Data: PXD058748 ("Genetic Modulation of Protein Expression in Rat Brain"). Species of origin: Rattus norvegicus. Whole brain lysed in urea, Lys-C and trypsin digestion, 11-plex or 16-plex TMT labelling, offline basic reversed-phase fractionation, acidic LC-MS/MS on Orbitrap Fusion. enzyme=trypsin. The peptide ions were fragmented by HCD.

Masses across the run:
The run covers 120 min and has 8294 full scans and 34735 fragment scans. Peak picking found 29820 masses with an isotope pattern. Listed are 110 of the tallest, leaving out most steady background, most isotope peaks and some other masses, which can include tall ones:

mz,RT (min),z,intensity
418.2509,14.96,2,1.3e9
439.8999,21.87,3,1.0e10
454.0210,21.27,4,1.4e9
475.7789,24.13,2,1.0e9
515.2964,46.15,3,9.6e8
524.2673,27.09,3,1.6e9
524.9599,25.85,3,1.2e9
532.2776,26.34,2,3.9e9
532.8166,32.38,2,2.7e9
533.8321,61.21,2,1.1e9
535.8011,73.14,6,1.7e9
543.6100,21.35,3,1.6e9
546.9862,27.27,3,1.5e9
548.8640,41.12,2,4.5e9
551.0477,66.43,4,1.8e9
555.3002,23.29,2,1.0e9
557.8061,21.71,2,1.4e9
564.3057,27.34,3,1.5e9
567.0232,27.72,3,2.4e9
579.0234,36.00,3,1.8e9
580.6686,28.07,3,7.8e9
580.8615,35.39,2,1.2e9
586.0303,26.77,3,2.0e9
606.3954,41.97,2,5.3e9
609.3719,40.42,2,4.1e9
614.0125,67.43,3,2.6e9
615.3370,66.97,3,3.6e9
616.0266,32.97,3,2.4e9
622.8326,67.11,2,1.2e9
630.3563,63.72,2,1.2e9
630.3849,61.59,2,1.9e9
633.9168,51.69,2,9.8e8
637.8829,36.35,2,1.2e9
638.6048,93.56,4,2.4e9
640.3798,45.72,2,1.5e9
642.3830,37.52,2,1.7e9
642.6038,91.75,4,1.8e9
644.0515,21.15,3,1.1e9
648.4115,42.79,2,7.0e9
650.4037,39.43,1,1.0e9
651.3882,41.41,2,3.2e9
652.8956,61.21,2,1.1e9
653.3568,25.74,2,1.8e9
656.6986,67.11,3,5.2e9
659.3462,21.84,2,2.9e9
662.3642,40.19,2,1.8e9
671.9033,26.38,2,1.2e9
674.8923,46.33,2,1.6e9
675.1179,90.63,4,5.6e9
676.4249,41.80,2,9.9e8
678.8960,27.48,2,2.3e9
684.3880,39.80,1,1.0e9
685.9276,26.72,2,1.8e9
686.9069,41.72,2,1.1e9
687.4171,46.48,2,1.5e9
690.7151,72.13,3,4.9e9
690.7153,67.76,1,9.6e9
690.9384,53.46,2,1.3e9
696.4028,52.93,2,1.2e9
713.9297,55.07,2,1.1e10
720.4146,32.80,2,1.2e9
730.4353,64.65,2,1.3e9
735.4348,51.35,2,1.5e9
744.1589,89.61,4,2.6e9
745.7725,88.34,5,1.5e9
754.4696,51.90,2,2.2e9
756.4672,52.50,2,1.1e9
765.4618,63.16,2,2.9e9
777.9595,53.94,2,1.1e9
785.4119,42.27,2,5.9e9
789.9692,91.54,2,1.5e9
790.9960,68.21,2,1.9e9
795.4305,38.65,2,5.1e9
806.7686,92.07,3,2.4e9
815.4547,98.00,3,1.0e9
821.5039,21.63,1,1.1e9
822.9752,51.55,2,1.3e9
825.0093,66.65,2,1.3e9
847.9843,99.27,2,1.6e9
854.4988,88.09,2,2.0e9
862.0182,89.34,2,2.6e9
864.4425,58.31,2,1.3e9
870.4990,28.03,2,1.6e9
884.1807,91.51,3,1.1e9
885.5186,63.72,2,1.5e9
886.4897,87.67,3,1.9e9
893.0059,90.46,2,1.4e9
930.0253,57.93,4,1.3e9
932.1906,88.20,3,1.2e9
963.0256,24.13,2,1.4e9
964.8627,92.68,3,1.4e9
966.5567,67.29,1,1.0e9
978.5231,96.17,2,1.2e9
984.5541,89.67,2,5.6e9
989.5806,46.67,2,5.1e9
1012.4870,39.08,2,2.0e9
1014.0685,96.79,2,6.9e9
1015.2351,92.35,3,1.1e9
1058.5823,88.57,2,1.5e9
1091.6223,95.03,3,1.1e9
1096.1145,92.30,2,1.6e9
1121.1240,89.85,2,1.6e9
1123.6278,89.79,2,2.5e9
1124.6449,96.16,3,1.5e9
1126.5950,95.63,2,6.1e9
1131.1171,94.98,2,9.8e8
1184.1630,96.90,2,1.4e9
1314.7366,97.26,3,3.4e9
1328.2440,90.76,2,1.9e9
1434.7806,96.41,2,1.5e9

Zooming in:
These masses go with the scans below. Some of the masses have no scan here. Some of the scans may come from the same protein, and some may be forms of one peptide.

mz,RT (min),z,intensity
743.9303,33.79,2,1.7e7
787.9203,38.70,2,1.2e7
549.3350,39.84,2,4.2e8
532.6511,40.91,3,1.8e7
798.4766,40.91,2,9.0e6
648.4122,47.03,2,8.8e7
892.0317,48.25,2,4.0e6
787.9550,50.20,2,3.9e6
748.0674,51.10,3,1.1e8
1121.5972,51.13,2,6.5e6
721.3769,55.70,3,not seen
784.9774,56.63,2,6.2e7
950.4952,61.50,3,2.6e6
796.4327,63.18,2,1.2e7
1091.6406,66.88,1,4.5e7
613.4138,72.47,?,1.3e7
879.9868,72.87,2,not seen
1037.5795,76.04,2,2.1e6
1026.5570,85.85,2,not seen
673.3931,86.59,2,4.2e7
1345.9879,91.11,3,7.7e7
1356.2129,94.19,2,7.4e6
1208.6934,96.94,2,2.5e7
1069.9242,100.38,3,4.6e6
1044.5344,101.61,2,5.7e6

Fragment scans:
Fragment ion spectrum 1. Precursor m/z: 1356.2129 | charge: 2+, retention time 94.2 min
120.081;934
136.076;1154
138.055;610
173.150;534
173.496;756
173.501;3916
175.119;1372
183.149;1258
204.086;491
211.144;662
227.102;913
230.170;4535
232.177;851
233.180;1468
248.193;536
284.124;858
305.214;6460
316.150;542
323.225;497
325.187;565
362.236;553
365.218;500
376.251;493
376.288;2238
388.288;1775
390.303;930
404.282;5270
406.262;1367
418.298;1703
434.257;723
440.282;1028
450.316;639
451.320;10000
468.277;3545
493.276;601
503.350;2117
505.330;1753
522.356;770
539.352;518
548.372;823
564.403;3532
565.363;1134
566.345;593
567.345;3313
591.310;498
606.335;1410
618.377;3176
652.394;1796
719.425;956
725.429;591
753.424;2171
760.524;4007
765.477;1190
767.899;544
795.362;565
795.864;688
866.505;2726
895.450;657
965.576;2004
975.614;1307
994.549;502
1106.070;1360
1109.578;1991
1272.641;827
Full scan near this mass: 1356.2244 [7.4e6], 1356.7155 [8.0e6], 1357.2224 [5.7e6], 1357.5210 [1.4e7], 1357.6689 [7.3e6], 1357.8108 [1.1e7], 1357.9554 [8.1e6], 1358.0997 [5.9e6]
Putative IDs:
1. (+304.21)-VVDTFQDYFGVC(+57.02)SEPVIK(+304.21) (99%)
Fragment assignments:
* 451.320 = y1
* 305.214 = tag ion
* 404.282 = b1
* 760.524 = y4
* 564.403 = y2
* 618.377 = b3
* 376.288 = a1
* 503.350 = b2
* 1109.578 = b7
* 136.076 = imm. Y
* 719.425 = b4
* 120.081 = imm. F
* 1272.641 = b8
* 316.150 = int. VDT
* 994.549 = b6

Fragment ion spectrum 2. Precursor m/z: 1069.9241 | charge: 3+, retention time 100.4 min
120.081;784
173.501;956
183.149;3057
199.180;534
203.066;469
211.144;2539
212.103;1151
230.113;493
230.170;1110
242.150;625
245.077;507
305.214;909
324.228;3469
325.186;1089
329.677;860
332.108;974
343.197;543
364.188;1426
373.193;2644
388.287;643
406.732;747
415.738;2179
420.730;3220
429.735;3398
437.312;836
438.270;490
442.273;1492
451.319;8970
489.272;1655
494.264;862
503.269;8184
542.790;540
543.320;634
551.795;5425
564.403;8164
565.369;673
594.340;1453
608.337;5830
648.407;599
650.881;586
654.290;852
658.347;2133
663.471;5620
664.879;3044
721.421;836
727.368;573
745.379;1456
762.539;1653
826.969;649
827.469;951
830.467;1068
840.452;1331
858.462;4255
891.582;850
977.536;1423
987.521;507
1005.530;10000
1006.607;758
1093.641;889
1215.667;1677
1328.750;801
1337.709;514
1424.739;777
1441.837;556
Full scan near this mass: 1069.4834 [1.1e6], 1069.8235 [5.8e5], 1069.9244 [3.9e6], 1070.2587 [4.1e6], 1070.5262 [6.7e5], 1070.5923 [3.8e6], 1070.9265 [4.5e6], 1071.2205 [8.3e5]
Putative IDs:
1. (+304.21)-HTDSLFPILLQTLSDESDEVVLK(+304.21) (99%)
Fragment assignments:
* 1005.530 = b6
* 451.319 = y1
* 503.269 = b6²⁺
* 564.403 = y2
* 608.337 = b8²⁺
* 663.471 = y3
* 551.795 = b7²⁺
* 858.462 = b5
* 324.228 = int. PIL
* 429.735 = b5²⁺
* 420.730 = b5-H2O²⁺
* 183.149 = int. PI-CO
* 664.879 = b9²⁺
* 373.193 = b4²⁺
* 211.144 = int. PI
* 658.347 = b3
* 1215.667 = b8
* 762.539 = y4
* 442.273 = b1
* 745.379 = b4
* 364.188 = b4-H2O²⁺
* 977.536 = a6
* 840.452 = b5-H2O
* 212.103 = int. QT-H2O
* 325.186 = int. LQT-H2O
* 830.467 = a5
* 332.108 = int. SDE
* 827.469 = b12-H2O²⁺+i
* 305.214 = tag ion
* 1093.641 = y7
* 494.264 = b6-H2O²⁺
* 329.677 = b3²⁺
* 891.582 = y5
* 437.312 = int. PILL
* 721.421 = b10²⁺
* 1328.750 = b9
* 120.081 = imm. F
* 1424.739 = y10
* 1006.607 = y6
* 565.369 = int. PILLQ
* 826.969 = b12-H2O²⁺
* 543.320 = b2
* 242.150 = int. LQ
* 727.368 = b4-H2O
* 1441.837 = b10
* 343.197 = int. LQT
* 542.790 = b7-H2O²⁺
* 1337.709 = y9
* 245.077 = int. DE
* 987.521 = b6-H2O
* 230.113 = int. QT
* 203.066 = int. DS

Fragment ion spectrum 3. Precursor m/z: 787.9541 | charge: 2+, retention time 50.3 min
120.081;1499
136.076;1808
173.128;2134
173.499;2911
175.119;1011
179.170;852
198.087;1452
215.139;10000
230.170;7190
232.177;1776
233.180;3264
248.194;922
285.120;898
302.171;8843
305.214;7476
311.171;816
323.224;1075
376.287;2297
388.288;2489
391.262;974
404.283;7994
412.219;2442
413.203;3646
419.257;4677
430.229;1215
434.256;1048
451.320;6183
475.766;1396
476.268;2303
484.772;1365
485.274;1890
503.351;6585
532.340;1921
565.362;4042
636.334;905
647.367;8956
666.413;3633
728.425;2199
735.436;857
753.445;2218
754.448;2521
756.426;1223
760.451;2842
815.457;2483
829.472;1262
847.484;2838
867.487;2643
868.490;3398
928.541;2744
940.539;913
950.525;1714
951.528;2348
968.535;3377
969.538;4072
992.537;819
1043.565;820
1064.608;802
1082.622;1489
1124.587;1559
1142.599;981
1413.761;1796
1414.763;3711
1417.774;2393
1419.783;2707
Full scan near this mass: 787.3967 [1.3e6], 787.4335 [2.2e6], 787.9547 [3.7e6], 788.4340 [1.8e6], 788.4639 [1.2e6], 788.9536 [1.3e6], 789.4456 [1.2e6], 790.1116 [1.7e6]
Putative IDs:
1. (+304.21)-NLDLSYNK(+304.21) (99%)
Fragment assignments:
* 647.367 = b3
* 305.214 = tag ion
* 451.320 = y1
* 419.257 = b1
* 565.362 = y2
* 760.451 = b4
* 847.484 = b5
* 928.541 = y5
* 815.457 = y4
* 728.425 = y3
* 532.340 = b2
* 136.076 = imm. Y
* 1124.587 = b7
* 829.472 = b5-H2O
* 391.262 = a1
* 1043.565 = y6
* 992.537 = b6-H2O

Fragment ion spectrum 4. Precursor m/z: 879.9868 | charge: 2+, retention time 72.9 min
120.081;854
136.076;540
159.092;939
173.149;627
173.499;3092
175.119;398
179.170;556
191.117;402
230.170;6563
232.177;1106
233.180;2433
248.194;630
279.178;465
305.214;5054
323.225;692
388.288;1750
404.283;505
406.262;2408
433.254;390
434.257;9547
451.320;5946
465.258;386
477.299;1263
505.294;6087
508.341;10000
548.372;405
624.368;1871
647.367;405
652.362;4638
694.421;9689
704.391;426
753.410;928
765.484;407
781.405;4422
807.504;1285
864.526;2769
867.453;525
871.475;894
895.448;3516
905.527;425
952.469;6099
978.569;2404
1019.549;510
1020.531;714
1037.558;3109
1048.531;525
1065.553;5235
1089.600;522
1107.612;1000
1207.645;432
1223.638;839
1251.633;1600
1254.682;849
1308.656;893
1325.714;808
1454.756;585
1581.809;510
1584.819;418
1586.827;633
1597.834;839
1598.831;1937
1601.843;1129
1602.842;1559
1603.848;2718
Putative IDs:
1. (+304.21)-EAFENGLWGK(+304.21) (99%)
Fragment assignments:
* 508.341 = y2
* 694.421 = y3
* 434.257 = b1
* 952.469 = b6
* 505.294 = b2
* 451.320 = y1
* 1065.553 = b7
* 305.214 = tag ion
* 652.362 = b3
* 781.405 = b4
* 895.448 = b5
* 1037.558 = a7
* 864.526 = y5
* 406.262 = a1
* 978.569 = y6
* 624.368 = a3
* 1251.633 = b8
* 807.504 = y4
* 477.299 = a2
* 1107.612 = y7
* 159.092 = imm. W
* 753.410 = a4
* 871.475 = precursor-NH3²⁺
* 1308.656 = b9
* 120.081 = imm. F
* 1254.682 = y8
* 1223.638 = a8
* 1325.714 = y9
* 867.453 = a5
* 1048.531 = b7-NH3
* 1089.600 = y7-H2O

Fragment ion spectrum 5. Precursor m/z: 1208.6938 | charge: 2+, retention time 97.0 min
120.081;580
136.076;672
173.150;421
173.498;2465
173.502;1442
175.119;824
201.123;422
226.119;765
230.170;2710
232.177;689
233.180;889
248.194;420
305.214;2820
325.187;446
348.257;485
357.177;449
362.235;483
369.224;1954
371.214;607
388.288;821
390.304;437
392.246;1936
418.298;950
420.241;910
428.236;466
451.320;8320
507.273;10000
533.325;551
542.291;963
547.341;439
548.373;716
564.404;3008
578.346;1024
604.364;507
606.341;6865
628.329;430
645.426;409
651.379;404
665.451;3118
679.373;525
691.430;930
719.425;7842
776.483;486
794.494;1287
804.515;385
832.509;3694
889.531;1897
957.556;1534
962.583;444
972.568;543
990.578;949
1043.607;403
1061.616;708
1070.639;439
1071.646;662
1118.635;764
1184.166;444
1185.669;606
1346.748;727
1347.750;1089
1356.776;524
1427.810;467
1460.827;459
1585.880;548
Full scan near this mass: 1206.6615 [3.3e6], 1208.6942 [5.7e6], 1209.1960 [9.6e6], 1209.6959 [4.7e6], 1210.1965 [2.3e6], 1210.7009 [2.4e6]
Putative IDs:
1. (+304.21)-SDVLLGTAGLDIYETLK(+304.21) (99%)
Fragment assignments:
* 507.273 = b2
* 451.320 = y1
* 719.425 = b4
* 606.341 = b3
* 832.509 = b5
* 665.451 = y3
* 564.404 = y2
* 305.214 = tag ion
* 392.246 = b1
* 889.531 = b6
* 957.556 = y5
* 794.494 = y4
* 1347.750 = b11+i
* 578.346 = a3
* 990.578 = b7
* 691.430 = a4
* 1118.635 = b9
* 1346.748 = b11
* 1061.616 = b8
* 136.076 = imm. Y
* 1185.669 = y7
* 972.568 = b7-H2O
* 776.483 = y4-H2O
* 357.177 = int. AGLD
* 962.583 = a7
* 1070.639 = y6
* 1043.607 = b8-H2O
* 804.515 = a5

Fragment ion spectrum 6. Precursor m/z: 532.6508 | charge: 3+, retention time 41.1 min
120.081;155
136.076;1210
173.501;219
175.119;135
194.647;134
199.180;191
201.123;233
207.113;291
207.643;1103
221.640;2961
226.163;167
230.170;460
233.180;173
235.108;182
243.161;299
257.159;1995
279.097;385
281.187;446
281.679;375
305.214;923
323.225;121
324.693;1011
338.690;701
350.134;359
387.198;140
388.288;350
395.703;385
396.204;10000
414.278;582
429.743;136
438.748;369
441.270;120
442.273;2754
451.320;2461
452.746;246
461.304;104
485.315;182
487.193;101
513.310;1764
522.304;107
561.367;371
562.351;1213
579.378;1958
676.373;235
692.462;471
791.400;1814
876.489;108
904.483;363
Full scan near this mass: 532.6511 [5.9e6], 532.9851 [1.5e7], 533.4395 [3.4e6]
Putative IDs:
1. (+304.21)-HAYDLIQK(+304.21) (99%)
Fragment assignments:
* 396.204 = b4²⁺
* 221.640 = b1²⁺
* 442.273 = b1
* 451.320 = y1
* 257.159 = b2²⁺
* 579.378 = y2
* 791.400 = b4
* 513.310 = b2
* 562.351 = y2-NH3
* 136.076 = imm. Y
* 305.214 = tag ion
* 338.690 = b3²⁺
* 414.278 = a1
* 692.462 = y3
* 279.097 = int. YD
* 281.679 = y2-NH3²⁺
* 561.367 = y2-H2O
* 904.483 = b5
* 350.134 = int. AYD
* 207.113 = int. AY-CO
* 452.746 = b5²⁺
* 676.373 = b3
* 485.315 = a2
* 235.108 = int. AY
* 226.163 = y1²⁺
* 387.198 = b4-H2O²⁺
* 876.489 = a5

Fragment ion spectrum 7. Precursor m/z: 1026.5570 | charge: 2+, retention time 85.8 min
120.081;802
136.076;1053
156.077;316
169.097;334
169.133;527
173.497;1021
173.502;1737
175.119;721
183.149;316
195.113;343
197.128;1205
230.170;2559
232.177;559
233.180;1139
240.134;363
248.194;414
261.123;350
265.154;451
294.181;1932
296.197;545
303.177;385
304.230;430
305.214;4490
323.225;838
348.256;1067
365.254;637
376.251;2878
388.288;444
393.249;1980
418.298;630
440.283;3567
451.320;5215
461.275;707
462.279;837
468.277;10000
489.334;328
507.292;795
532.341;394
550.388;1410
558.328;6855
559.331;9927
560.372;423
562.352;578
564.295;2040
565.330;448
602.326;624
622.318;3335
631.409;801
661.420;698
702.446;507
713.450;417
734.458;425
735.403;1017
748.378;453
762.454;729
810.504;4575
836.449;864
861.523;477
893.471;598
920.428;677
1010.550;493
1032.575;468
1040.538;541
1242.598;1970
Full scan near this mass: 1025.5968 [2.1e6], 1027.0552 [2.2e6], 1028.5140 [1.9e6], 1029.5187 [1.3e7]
Putative IDs:
1. (+304.21)-AMDLTGFSDPYVK(+304.21) (90%)
Fragment assignments:
* 451.320 = y1
* 810.504 = y4
* 305.214 = tag ion
* 622.318 = b3
* 376.251 = b1
* 1242.598 = b9
* 550.388 = y2
* 348.256 = a1
* 136.076 = imm. Y
* 735.403 = b4
* 836.449 = b5
* 120.081 = imm. F
* 507.292 = b2
* 893.471 = b6
* 1040.538 = b7
* 713.450 = y3

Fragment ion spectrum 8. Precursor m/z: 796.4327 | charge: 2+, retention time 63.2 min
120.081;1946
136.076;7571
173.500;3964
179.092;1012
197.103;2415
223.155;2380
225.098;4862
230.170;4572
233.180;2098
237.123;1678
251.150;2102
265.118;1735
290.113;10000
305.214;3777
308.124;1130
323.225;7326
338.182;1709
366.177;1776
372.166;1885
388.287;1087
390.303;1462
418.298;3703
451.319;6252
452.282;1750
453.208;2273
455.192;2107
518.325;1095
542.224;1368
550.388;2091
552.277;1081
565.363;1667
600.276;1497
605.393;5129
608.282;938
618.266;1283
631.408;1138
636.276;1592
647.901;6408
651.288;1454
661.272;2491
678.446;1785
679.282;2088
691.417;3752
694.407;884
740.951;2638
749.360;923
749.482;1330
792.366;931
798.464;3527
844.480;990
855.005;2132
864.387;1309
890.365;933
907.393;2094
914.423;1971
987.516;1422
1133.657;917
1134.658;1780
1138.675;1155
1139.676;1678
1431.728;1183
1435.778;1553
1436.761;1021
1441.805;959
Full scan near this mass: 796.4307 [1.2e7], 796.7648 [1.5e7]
Putative IDs:
1. (+304.21)-FSMEDLNK(+304.21) (90%)
Fragment assignments:
* 451.319 = y1
* 305.214 = tag ion
* 914.423 = b5
* 120.081 = imm. F
* 678.446 = y3
* 452.282 = b1
* 565.363 = y2

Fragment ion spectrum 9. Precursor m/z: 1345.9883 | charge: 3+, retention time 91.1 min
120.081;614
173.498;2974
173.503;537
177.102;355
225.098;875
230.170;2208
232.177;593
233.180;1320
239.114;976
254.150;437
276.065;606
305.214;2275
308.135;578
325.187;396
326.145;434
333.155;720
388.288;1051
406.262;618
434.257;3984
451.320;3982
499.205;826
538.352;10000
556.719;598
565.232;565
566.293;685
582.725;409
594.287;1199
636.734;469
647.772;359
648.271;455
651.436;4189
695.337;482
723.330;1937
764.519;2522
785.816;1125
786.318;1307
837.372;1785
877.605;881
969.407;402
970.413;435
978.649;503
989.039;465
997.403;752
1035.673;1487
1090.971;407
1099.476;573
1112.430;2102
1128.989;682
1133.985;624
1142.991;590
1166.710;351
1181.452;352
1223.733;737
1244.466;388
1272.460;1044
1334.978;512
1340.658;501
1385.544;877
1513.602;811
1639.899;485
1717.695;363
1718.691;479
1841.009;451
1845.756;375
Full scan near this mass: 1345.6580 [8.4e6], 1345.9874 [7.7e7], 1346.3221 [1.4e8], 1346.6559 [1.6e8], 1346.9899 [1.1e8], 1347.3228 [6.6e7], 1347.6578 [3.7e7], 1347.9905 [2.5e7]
Putative IDs:
1. (+304.21)-EC(+57.02)ENC(+57.02)DC(+57.02)LQGFQLTHSLGGGTGSGMGTLLISK(+304.21) (99%)
Fragment assignments:
* 538.352 = y2
* 651.436 = y3
* 434.257 = b1
* 451.320 = y1
* 764.519 = y4
* 305.214 = tag ion
* 1112.430 = b6
* 723.330 = b3
* 837.372 = b4
* 1035.673 = y7
* 594.287 = b2
* 1272.460 = b7
* 239.114 = int. TH
* 877.605 = y5
* 1385.544 = b8
* 225.098 = int. HS
* 1513.602 = b9
* 997.403 = b5
* 1223.733 = y9
* 333.155 = int. QGF
* 566.293 = a2
* 1133.985 = b16-NH3²⁺
* 406.262 = a1
* 120.081 = imm. F
* 276.065 = int. C(+57.02)D
* 308.135 = int. THS-H2O
* 978.649 = y6
* 1639.899 = y15
* 695.337 = a3
* 1718.691 = b11+i
* 989.039 = y18²⁺
* 970.413 = a5+i
* 326.145 = int. THS
* 969.407 = a5
* 1244.466 = a7
* 1845.756 = b12
* 1717.695 = b11
* 1166.710 = y8

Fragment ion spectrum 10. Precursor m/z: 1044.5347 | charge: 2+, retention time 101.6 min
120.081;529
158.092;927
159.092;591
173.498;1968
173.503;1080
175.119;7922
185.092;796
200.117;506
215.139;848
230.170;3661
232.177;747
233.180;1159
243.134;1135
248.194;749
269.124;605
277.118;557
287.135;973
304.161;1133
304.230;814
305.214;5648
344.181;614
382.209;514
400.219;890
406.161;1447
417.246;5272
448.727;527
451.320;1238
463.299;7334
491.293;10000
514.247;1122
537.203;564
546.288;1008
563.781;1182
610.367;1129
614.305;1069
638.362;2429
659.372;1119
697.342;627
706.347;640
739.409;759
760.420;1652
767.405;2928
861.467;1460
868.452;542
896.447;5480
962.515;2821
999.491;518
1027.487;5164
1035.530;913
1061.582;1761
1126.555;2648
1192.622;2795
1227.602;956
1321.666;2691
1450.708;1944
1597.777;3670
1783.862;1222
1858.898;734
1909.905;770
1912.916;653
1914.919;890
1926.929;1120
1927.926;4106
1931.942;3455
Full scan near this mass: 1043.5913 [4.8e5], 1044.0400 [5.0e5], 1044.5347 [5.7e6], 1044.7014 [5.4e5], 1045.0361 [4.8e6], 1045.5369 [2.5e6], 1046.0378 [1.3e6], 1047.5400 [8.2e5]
Putative IDs:
1. (+304.21)-WFEEMVTTTLELER (99%)
Fragment assignments:
* 491.293 = b1
* 175.119 = y1
* 463.299 = a1
* 305.214 = tag ion
* 896.447 = b4
* 417.246 = y3
* 1027.487 = b5
* 1597.777 = y13
* 767.405 = b3
* 962.515 = y8
* 1192.622 = y10
* 1321.666 = y11
* 1126.555 = b6
* 638.362 = b2
* 1450.708 = y12
* 1061.582 = y9
* 760.420 = y6
* 861.467 = y7
* 406.161 = int. FEE
* 243.134 = int. LE
* 304.161 = y2
* 610.367 = a2
* 659.372 = y5
* 546.288 = y4
* 287.135 = y2-NH3
* 1227.602 = b7
* 158.092 = y1-NH3
* 1035.530 = precursor-H2O²⁺
* 400.219 = y3-NH3
* 215.139 = int. TL
* 739.409 = a3
* 344.181 = int. TLE
* 159.092 = imm. W
* 537.203 = int. FEEM
* 277.118 = int. FE
* 868.452 = a4
* 120.081 = imm. F
* 999.491 = a5

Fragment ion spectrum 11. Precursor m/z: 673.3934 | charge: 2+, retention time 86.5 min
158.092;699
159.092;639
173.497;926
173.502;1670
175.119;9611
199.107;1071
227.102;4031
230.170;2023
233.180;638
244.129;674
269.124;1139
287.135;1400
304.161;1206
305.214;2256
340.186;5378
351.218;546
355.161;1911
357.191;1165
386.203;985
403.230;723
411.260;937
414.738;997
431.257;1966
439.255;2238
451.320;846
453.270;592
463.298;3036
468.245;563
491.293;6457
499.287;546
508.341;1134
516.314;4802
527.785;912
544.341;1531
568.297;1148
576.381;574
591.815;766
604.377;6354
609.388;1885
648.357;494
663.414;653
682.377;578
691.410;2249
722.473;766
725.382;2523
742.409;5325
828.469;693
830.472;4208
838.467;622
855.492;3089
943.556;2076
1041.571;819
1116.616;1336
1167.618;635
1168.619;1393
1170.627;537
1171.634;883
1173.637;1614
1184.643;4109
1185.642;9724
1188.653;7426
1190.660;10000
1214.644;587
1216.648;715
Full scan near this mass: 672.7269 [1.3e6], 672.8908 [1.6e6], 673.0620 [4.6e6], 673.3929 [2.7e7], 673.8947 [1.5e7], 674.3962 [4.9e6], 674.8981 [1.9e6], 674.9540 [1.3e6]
Putative IDs:
1. (+304.21)-WLPELVER (99%)
Fragment assignments:
* 175.119 = y1
* 491.293 = b1
* 604.377 = b2
* 340.186 = int. LPE
* 742.409 = y6
* 516.314 = y4
* 830.472 = b4
* 855.492 = y7
* 463.298 = a1
* 725.382 = y6-NH3
* 305.214 = tag ion
* 439.255 = int. PELV
* 943.556 = b5
* 287.135 = y2-NH3
* 304.161 = y2
* 568.297 = int. PELVE
* 386.203 = y3-NH3
* 403.230 = y3
* 158.092 = y1-NH3
* 159.092 = imm. W
* 838.467 = y7-NH3
* 453.270 = int. LPEL
* 576.381 = a2
* 499.287 = y4-NH3

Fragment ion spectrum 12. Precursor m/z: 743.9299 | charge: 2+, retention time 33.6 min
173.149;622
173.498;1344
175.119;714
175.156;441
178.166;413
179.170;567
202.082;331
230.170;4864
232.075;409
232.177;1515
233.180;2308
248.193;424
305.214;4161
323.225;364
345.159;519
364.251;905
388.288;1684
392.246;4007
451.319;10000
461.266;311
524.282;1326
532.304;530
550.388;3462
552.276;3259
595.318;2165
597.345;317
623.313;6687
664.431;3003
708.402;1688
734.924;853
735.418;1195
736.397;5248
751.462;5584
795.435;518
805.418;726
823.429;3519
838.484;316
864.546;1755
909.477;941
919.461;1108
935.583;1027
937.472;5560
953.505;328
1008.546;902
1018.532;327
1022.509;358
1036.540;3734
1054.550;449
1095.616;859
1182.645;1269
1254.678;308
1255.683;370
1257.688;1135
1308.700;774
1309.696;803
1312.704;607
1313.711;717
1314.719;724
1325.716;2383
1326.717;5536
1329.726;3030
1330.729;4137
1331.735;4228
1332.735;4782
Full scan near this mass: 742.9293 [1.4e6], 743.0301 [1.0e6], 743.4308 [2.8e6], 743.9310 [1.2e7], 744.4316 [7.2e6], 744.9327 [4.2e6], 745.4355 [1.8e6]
Putative IDs:
1. (+304.21)-SC(+57.02)ALSNVK(+304.21) (99%)
Fragment assignments:
* 451.319 = y1
* 623.313 = b3
* 751.462 = y4
* 937.472 = b6
* 736.397 = b4
* 305.214 = tag ion
* 392.246 = b1
* 1036.540 = b7
* 823.429 = b5
* 550.388 = y2
* 552.276 = b2
* 664.431 = y3
* 595.318 = a3
* 864.546 = y5
* 708.402 = a4
* 524.282 = a2
* 735.418 = precursor-NH3²⁺
* 919.461 = b6-H2O
* 935.583 = y6
* 909.477 = a6
* 364.251 = a1
* 1008.546 = a7
* 1095.616 = y7
* 734.924 = precursor-H2O²⁺
* 805.418 = b5-H2O
* 345.159 = int. C(+57.02)AL
* 795.435 = a5
* 232.075 = int. C(+57.02)A
* 202.082 = int. SN
* 1018.532 = b7-H2O

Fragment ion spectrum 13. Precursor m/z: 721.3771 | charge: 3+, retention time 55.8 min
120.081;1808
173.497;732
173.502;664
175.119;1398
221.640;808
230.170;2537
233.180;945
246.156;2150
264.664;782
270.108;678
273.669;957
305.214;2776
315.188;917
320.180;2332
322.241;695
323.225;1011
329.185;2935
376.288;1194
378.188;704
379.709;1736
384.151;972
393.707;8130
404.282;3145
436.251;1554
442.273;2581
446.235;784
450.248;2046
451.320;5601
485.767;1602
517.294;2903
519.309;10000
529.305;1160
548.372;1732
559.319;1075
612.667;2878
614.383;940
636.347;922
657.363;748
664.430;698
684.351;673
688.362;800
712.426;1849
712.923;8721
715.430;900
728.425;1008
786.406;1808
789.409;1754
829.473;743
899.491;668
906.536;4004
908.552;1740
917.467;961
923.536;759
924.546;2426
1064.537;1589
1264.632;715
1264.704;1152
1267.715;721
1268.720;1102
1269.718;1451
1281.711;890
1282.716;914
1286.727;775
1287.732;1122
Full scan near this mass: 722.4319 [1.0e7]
Putative IDs:
1. (+304.21)-HSQEIAQFQTELAEAR (99%)
Fragment assignments:
* 393.707 = b4²⁺
* 329.185 = b3²⁺
* 305.214 = tag ion
* 442.273 = b1
* 320.180 = b3-H2O²⁺
* 246.156 = y2
* 450.248 = b5²⁺
* 120.081 = imm. F
* 786.406 = b4
* 789.409 = y7
* 485.767 = b6²⁺
* 1064.537 = y9
* 175.119 = y1
* 529.305 = b2
* 559.319 = y5
* 917.467 = y8
* 221.640 = b1²⁺
* 688.362 = y6
* 446.235 = y4
* 657.363 = b3
* 899.491 = b5

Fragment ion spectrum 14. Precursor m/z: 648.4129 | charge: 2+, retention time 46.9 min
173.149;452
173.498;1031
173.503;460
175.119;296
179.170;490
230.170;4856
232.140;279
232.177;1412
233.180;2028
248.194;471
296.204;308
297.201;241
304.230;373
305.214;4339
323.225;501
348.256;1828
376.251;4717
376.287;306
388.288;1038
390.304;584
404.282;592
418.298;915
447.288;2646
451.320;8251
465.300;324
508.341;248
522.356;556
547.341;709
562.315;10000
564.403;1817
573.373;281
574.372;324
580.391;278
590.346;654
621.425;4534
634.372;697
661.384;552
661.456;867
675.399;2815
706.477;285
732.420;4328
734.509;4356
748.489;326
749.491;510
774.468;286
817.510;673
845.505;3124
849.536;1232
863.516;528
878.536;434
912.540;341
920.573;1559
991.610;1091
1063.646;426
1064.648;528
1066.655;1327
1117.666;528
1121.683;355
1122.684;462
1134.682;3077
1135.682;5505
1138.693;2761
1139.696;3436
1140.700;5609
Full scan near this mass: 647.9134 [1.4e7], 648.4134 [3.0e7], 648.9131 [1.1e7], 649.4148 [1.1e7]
Putative IDs:
1. (+304.21)-AADLGLK(+304.21) (95%)
Fragment assignments:
* 562.315 = b3
* 451.320 = y1
* 376.251 = b1
* 621.425 = y3
* 734.509 = y4
* 305.214 = tag ion
* 732.420 = b5
* 845.505 = b6
* 675.399 = b4
* 447.288 = b2
* 348.256 = a1
* 564.403 = y2
* 920.573 = y6
* 849.536 = y5
* 817.510 = a6

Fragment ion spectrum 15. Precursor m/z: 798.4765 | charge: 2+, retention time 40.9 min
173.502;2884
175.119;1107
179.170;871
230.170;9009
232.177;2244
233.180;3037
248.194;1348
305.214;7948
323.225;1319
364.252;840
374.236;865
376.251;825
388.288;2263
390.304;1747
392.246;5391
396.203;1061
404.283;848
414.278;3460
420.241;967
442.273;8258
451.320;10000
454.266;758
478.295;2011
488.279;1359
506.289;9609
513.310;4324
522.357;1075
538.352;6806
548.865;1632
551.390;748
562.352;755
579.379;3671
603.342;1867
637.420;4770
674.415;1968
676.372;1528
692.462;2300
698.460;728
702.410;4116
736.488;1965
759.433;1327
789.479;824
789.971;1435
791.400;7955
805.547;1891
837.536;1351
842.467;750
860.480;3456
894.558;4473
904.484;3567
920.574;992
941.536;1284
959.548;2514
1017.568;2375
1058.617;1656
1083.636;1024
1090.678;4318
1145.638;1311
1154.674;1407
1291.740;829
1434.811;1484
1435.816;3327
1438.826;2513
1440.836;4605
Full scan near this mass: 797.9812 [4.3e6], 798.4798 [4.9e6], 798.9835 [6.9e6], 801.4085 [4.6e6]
The same neutral mass as scan 6, in a different charge state and at about the same time. Recurring here: scan 6's b2, b3, b4, b4²⁺, b5, y1, y2 and y3.
Putative IDs:
1. (+304.21)-HAYDLIQK(+304.21) (99%)
Fragment assignments:
* 451.320 = y1
* 442.273 = b1
* 791.400 = b4
* 305.214 = tag ion
* 513.310 = b2
* 579.379 = y2
* 904.484 = b5
* 414.278 = a1
* 1017.568 = b6
* 692.462 = y3
* 805.547 = y4
* 676.372 = b3
* 1154.674 = y7
* 396.203 = b4²⁺
* 1083.636 = y6
* 920.574 = y5
* 562.352 = y2-NH3

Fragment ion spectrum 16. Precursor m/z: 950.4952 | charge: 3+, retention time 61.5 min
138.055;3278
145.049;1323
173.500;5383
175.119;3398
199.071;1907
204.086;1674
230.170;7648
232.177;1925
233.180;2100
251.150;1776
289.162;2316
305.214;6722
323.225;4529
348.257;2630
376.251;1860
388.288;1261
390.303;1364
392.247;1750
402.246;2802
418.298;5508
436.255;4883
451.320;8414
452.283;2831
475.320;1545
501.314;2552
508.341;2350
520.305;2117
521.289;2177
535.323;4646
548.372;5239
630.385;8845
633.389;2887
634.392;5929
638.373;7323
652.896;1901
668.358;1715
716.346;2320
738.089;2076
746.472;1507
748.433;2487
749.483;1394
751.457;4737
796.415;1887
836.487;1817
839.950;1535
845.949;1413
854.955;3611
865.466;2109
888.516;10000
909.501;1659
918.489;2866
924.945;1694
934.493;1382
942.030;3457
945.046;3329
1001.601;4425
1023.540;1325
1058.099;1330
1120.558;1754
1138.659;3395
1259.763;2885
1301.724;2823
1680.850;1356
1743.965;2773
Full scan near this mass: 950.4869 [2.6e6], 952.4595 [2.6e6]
Putative IDs:
1. (+304.21)-MVVNEGADGGQSVYHIHLHVLGGR (99%)
Fragment assignments:
* 888.516 = y8
* 638.373 = y6
* 305.214 = tag ion
* 634.392 = b3
* 436.255 = b1
* 751.457 = y7
* 535.323 = b2
* 1001.601 = y9
* 175.119 = y1
* 1138.659 = y10
* 1301.724 = y11
* 402.246 = y4
* 501.314 = y5
* 748.433 = b4
* 289.162 = y3
* 865.466 = y16²⁺
* 1120.558 = b8
* 924.945 = b15²⁺
* 934.493 = b6

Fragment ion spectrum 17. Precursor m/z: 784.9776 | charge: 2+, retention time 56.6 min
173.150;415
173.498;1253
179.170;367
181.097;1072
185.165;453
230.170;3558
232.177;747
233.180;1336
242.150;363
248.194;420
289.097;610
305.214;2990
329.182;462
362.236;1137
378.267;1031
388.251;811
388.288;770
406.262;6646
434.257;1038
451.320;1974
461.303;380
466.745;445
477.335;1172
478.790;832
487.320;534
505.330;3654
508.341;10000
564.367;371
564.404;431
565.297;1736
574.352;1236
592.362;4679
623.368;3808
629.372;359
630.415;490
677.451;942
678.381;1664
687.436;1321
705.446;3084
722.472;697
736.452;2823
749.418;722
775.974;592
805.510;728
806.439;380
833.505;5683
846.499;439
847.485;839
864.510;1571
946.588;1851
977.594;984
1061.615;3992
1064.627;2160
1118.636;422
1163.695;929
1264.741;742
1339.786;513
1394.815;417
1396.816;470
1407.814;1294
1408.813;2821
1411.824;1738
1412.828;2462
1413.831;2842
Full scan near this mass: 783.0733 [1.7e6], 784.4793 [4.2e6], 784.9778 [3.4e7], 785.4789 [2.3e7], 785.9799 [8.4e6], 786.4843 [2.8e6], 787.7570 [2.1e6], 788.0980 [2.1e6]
Putative IDs:
1. (+304.21)-TVSLQIDGK(+304.21) (99%)
Fragment assignments:
* 508.341 = y2
* 406.262 = b1
* 833.505 = b5
* 592.362 = b3
* 1061.615 = b7
* 623.368 = y3
* 505.330 = b2
* 705.446 = b4
* 305.214 = tag ion
* 736.452 = y4
* 1064.627 = y7
* 451.320 = y1
* 946.588 = b6
* 864.510 = y5
* 687.436 = b4-H2O
* 574.352 = b3-H2O
* 477.335 = a2
* 378.267 = a1
* 977.594 = y6
* 677.451 = a4
* 1163.695 = y8
* 847.485 = y5-NH3
* 805.510 = a5
* 775.974 = precursor-H2O²⁺
* 487.320 = b2-H2O
* 329.182 = int. SLQ
* 846.499 = y5-H2O
* 1118.636 = b8
* 564.367 = a3
* 242.150 = int. LQ

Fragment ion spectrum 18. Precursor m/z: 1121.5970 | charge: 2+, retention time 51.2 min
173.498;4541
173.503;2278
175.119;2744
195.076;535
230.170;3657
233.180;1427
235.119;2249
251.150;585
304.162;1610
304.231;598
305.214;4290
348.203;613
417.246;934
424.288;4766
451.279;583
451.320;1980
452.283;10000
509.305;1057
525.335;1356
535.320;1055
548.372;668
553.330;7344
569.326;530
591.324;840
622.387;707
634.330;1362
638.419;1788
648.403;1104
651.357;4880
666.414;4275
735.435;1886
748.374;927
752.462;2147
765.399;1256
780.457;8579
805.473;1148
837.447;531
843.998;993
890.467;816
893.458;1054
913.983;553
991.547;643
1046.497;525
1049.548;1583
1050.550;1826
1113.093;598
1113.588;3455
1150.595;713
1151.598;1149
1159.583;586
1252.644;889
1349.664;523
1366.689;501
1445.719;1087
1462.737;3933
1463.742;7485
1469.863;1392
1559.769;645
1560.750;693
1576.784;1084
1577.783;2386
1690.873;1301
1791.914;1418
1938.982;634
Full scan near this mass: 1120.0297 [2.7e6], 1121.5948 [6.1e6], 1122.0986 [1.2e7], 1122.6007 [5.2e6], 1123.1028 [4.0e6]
Putative IDs:
1. (+304.21)-FTLNPNTTGVQNPHIER (99%)
Fragment assignments:
* 452.283 = b1
* 780.457 = b4
* 553.330 = b2
* 651.357 = y5
* 424.288 = a1
* 305.214 = tag ion
* 666.414 = b3
* 1462.737 = y13
* 175.119 = y1
* 235.119 = int. PH
* 752.462 = a4
* 1050.550 = y9+i
* 638.419 = a3
* 304.162 = y2
* 1049.548 = y9
* 634.330 = y5-NH3
* 525.335 = a2
* 765.399 = y6
* 648.403 = b3-H2O
* 1445.719 = y13-NH3
* 1576.784 = y14
* 535.320 = b2-H2O
* 893.458 = y7
* 417.246 = y3
* 748.374 = y6-NH3
* 1150.595 = y10
* 1559.769 = y14-NH3
* 991.547 = b6
* 348.203 = int. PHI
* 1113.093 = precursor-NH3²⁺
* 251.150 = int. HI

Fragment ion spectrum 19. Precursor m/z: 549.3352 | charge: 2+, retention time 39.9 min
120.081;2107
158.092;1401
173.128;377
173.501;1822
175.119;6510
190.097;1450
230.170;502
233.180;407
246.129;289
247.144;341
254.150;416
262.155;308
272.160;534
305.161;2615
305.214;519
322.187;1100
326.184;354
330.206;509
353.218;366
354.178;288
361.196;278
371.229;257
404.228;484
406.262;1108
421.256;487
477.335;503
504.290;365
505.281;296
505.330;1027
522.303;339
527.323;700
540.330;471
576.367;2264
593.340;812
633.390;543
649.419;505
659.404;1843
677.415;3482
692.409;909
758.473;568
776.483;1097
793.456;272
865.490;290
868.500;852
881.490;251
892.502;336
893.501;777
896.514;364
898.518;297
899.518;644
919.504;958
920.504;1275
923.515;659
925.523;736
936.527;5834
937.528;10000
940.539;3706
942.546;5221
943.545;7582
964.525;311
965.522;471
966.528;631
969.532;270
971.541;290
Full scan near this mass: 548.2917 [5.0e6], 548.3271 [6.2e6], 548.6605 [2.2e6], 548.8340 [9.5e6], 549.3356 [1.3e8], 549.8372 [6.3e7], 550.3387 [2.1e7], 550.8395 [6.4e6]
Putative IDs:
1. (+304.21)-TVASLFR (60%)
Fragment assignments:
* 175.119 = y1
* 305.161 = y2-NH3
* 576.367 = b3
* 120.081 = imm. F
* 158.092 = y1-NH3
* 406.262 = b1
* 322.187 = y2
* 776.483 = b5
* 505.330 = b2
* 692.409 = y6
* 593.340 = y5
* 758.473 = b5-H2O
* 272.160 = int. ASL
* 305.214 = tag ion
* 477.335 = a2
* 540.330 = precursor-H2O²⁺
* 254.150 = int. ASL-H2O
* 504.290 = y4-H2O
* 522.303 = y4
* 505.281 = y4-NH3
* 371.229 = int. VASL

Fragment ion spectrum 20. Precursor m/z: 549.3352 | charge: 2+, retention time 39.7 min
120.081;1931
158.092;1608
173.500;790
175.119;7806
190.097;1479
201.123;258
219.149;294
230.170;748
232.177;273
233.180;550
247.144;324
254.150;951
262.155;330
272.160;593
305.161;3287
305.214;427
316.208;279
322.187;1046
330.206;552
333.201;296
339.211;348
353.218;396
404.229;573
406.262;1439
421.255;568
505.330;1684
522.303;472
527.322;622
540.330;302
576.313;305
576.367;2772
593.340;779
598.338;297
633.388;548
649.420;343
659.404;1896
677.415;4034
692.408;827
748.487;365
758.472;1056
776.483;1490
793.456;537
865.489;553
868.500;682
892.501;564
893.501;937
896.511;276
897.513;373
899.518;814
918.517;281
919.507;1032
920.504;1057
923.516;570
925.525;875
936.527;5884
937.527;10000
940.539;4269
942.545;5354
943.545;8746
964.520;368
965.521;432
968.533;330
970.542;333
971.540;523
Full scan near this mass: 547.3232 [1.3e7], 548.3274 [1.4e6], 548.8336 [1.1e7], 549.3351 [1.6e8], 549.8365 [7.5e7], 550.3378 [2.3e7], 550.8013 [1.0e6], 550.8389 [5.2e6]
Putative IDs:
1. (+304.21)-TVASLFR (65%)
Fragment assignments:
* 175.119 = y1
* 305.161 = y2-NH3
* 576.367 = b3
* 120.081 = imm. F
* 505.330 = b2
* 158.092 = y1-NH3
* 776.483 = b5
* 406.262 = b1
* 758.472 = b5-H2O
* 322.187 = y2
* 254.150 = int. ASL-H2O
* 692.408 = y6
* 593.340 = y5
* 272.160 = int. ASL
* 522.303 = y4
* 305.214 = tag ion
* 748.487 = a5
* 576.313 = y5-NH3
* 540.330 = precursor-H2O²⁺

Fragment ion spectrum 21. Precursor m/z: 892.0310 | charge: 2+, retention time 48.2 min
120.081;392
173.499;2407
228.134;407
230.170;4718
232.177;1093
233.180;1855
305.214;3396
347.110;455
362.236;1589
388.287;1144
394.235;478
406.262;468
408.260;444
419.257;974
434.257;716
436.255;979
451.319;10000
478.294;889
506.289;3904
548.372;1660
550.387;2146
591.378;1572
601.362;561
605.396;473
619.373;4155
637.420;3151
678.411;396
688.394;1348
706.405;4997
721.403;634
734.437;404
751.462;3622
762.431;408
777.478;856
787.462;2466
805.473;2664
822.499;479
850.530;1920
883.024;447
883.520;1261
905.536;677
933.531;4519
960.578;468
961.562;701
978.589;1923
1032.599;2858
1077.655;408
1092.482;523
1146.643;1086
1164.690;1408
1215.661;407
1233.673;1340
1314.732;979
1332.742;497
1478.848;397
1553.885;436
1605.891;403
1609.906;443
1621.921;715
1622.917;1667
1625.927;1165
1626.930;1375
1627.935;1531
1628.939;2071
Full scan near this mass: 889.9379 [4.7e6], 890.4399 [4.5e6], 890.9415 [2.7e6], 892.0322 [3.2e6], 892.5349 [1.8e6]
Putative IDs:
1. (+304.21)-GGSISVQVNSVK(+304.21) (99%)
Fragment assignments:
* 451.319 = y1
* 706.405 = b5
* 933.531 = b7
* 619.373 = b4
* 506.289 = b3
* 751.462 = y4
* 305.214 = tag ion
* 637.420 = y3
* 1032.599 = b8
* 805.473 = b6
* 787.462 = b6-H2O
* 550.387 = y2
* 978.589 = y6
* 850.530 = y5
* 362.236 = b1
* 591.378 = a4
* 1164.690 = y8
* 688.394 = b5-H2O
* 1233.673 = b10
* 883.520 = precursor-NH3²⁺
* 1146.643 = b9
* 1314.732 = b11-H2O
* 419.257 = b2
* 478.294 = a3
* 777.478 = a6
* 961.562 = y6-NH3
* 905.536 = a7
* 601.362 = b4-H2O
* 1332.742 = b11
* 960.578 = y6-H2O
* 883.024 = precursor-H2O²⁺
* 1077.655 = y7
* 228.134 = int. VQ
* 1215.661 = b10-H2O
* 734.437 = y4-NH3
* 678.411 = a5

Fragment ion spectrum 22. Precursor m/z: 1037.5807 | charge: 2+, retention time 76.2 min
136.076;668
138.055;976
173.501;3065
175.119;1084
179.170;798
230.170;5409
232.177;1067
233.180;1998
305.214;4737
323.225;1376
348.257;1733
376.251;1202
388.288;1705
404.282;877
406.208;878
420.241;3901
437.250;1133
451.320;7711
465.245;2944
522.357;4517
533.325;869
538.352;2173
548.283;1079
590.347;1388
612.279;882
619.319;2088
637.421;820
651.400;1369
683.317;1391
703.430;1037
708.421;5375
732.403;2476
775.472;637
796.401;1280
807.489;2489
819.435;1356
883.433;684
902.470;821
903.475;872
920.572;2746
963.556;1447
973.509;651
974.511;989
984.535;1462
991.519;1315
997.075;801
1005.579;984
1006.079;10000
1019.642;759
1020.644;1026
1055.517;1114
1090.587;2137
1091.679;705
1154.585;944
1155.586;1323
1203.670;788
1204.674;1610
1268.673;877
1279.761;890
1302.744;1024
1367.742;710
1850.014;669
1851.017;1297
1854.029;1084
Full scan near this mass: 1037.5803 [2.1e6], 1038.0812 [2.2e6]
Putative IDs:
1. (+304.21)-C(+57.02)M(+15.99)ALSTAVLVGEAK(+304.21) (99%)
Fragment assignments:
* 451.320 = y1
* 708.421 = y4
* 305.214 = tag ion
* 522.357 = y2
* 465.245 = b1
* 920.572 = y6
* 807.489 = y5
* 732.403 = b4-CH4SO
* 1090.587 = b8-CH4SO
* 619.319 = b3-CH4SO
* 683.317 = b3
* 651.400 = y3
* 819.435 = b5-CH4SO
* 1155.586 = b8+i
* 991.519 = b7-CH4SO
* 796.401 = b4
* 437.250 = a1
* 1055.517 = b7
* 548.283 = b2-CH4SO
* 1302.744 = b10-CH4SO
* 1005.579 = precursor-CH4SO²⁺
* 1154.585 = b8
* 612.279 = b2
* 1203.670 = b9-CH4SO
* 1019.642 = y7
* 883.433 = b5

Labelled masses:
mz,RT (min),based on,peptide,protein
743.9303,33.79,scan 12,(+304.21)-SC(+57.02)ALSNVK(+304.21),Aldh1l1
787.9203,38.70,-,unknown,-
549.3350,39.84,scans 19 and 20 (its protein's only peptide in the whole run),(+304.21)-TVASLFR (uncertain),"Tex44, if the peptide is right (rests on one peptide)"
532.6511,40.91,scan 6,(+304.21)-HAYDLIQK(+304.21),Vac14
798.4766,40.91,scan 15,(+304.21)-HAYDLIQK(+304.21),Vac14
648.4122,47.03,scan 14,(+304.21)-AADLGLK(+304.21),Hint1
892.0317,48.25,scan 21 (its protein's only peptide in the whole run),(+304.21)-GGSISVQVNSVK(+304.21),Nolc1 (rests on one peptide)
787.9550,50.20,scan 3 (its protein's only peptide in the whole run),(+304.21)-NLDLSYNK(+304.21),Lrrtm4 (rests on one peptide)
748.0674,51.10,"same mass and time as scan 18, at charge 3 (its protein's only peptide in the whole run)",(+304.21)-FTLNPNTTGVQNPHIER,Map2k4 (rests on one peptide)
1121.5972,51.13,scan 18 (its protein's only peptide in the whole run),(+304.21)-FTLNPNTTGVQNPHIER,Map2k4 (rests on one peptide)
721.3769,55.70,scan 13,(+304.21)-HSQEIAQFQTELAEAR,Golga3
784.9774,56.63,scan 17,(+304.21)-TVSLQIDGK(+304.21),Diras2
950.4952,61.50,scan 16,(+304.21)-MVVNEGADGGQSVYHIHLHVLGGR,Hint1
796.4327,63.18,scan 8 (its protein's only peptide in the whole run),(+304.21)-FSMEDLNK(+304.21),Cdk18 (rests on one peptide)
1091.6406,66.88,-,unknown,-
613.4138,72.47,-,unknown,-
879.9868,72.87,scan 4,(+304.21)-EAFENGLWGK(+304.21),Aldh1l1
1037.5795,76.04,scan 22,(+304.21)-C(+57.02)M(+15.99)ALSTAVLVGEAK(+304.21),Aldh6a1
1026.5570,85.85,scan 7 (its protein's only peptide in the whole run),(+304.21)-AMDLTGFSDPYVK(+304.21),Syt3 (rests on one peptide)
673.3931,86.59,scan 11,(+304.21)-WLPELVER,Aldh6a1
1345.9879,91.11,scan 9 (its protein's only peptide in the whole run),(+304.21)-EC(+57.02)ENC(+57.02)DC(+57.02)LQGFQLTHSLGGGTGSGMGTLLISK(+304.21),Tubb3 (rests on one peptide)
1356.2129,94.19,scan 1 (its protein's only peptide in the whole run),(+304.21)-VVDTFQDYFGVC(+57.02)SEPVIK(+304.21),Ap3m2 (rests on one peptide)
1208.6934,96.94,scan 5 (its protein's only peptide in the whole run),(+304.21)-SDVLLGTAGLDIYETLK(+304.21),Itch (rests on one peptide)
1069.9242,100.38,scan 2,(+304.21)-HTDSLFPILLQTLSDESDEVVLK(+304.21),Vac14
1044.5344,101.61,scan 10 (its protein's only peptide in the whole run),(+304.21)-WFEEMVTTTLELER,Gas7 (rests on one peptide)

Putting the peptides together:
- Scans 2, 6 and 15: 2 peptides of Protein VAC14 homolog (Vac14, Q80W92). These scans cover residues 440-462 and 645-652 of its 783 residues.
- Scans 4 and 12: 2 peptides of Cytosolic 10-formyltetrahydrofolate dehydrogenase (Aldh1l1, P28037). These scans cover residues 470-479 and 661-668 of its 902 residues.
- Scans 11 and 22: 2 peptides of Methylmalonate-semialdehyde/malonate-semialdehyde dehydrogenase [acylating], mitochondrial (Aldh6a1, Q02253). These scans cover residues 317-330 and 332-339 of its 535 residues.
- Scans 14 and 16: 2 peptides of Adenosine 5'-monophosphoramidase HINT1 (Hint1, P62959). These scans cover residues 85-91 and 96-119 of its 126 residues.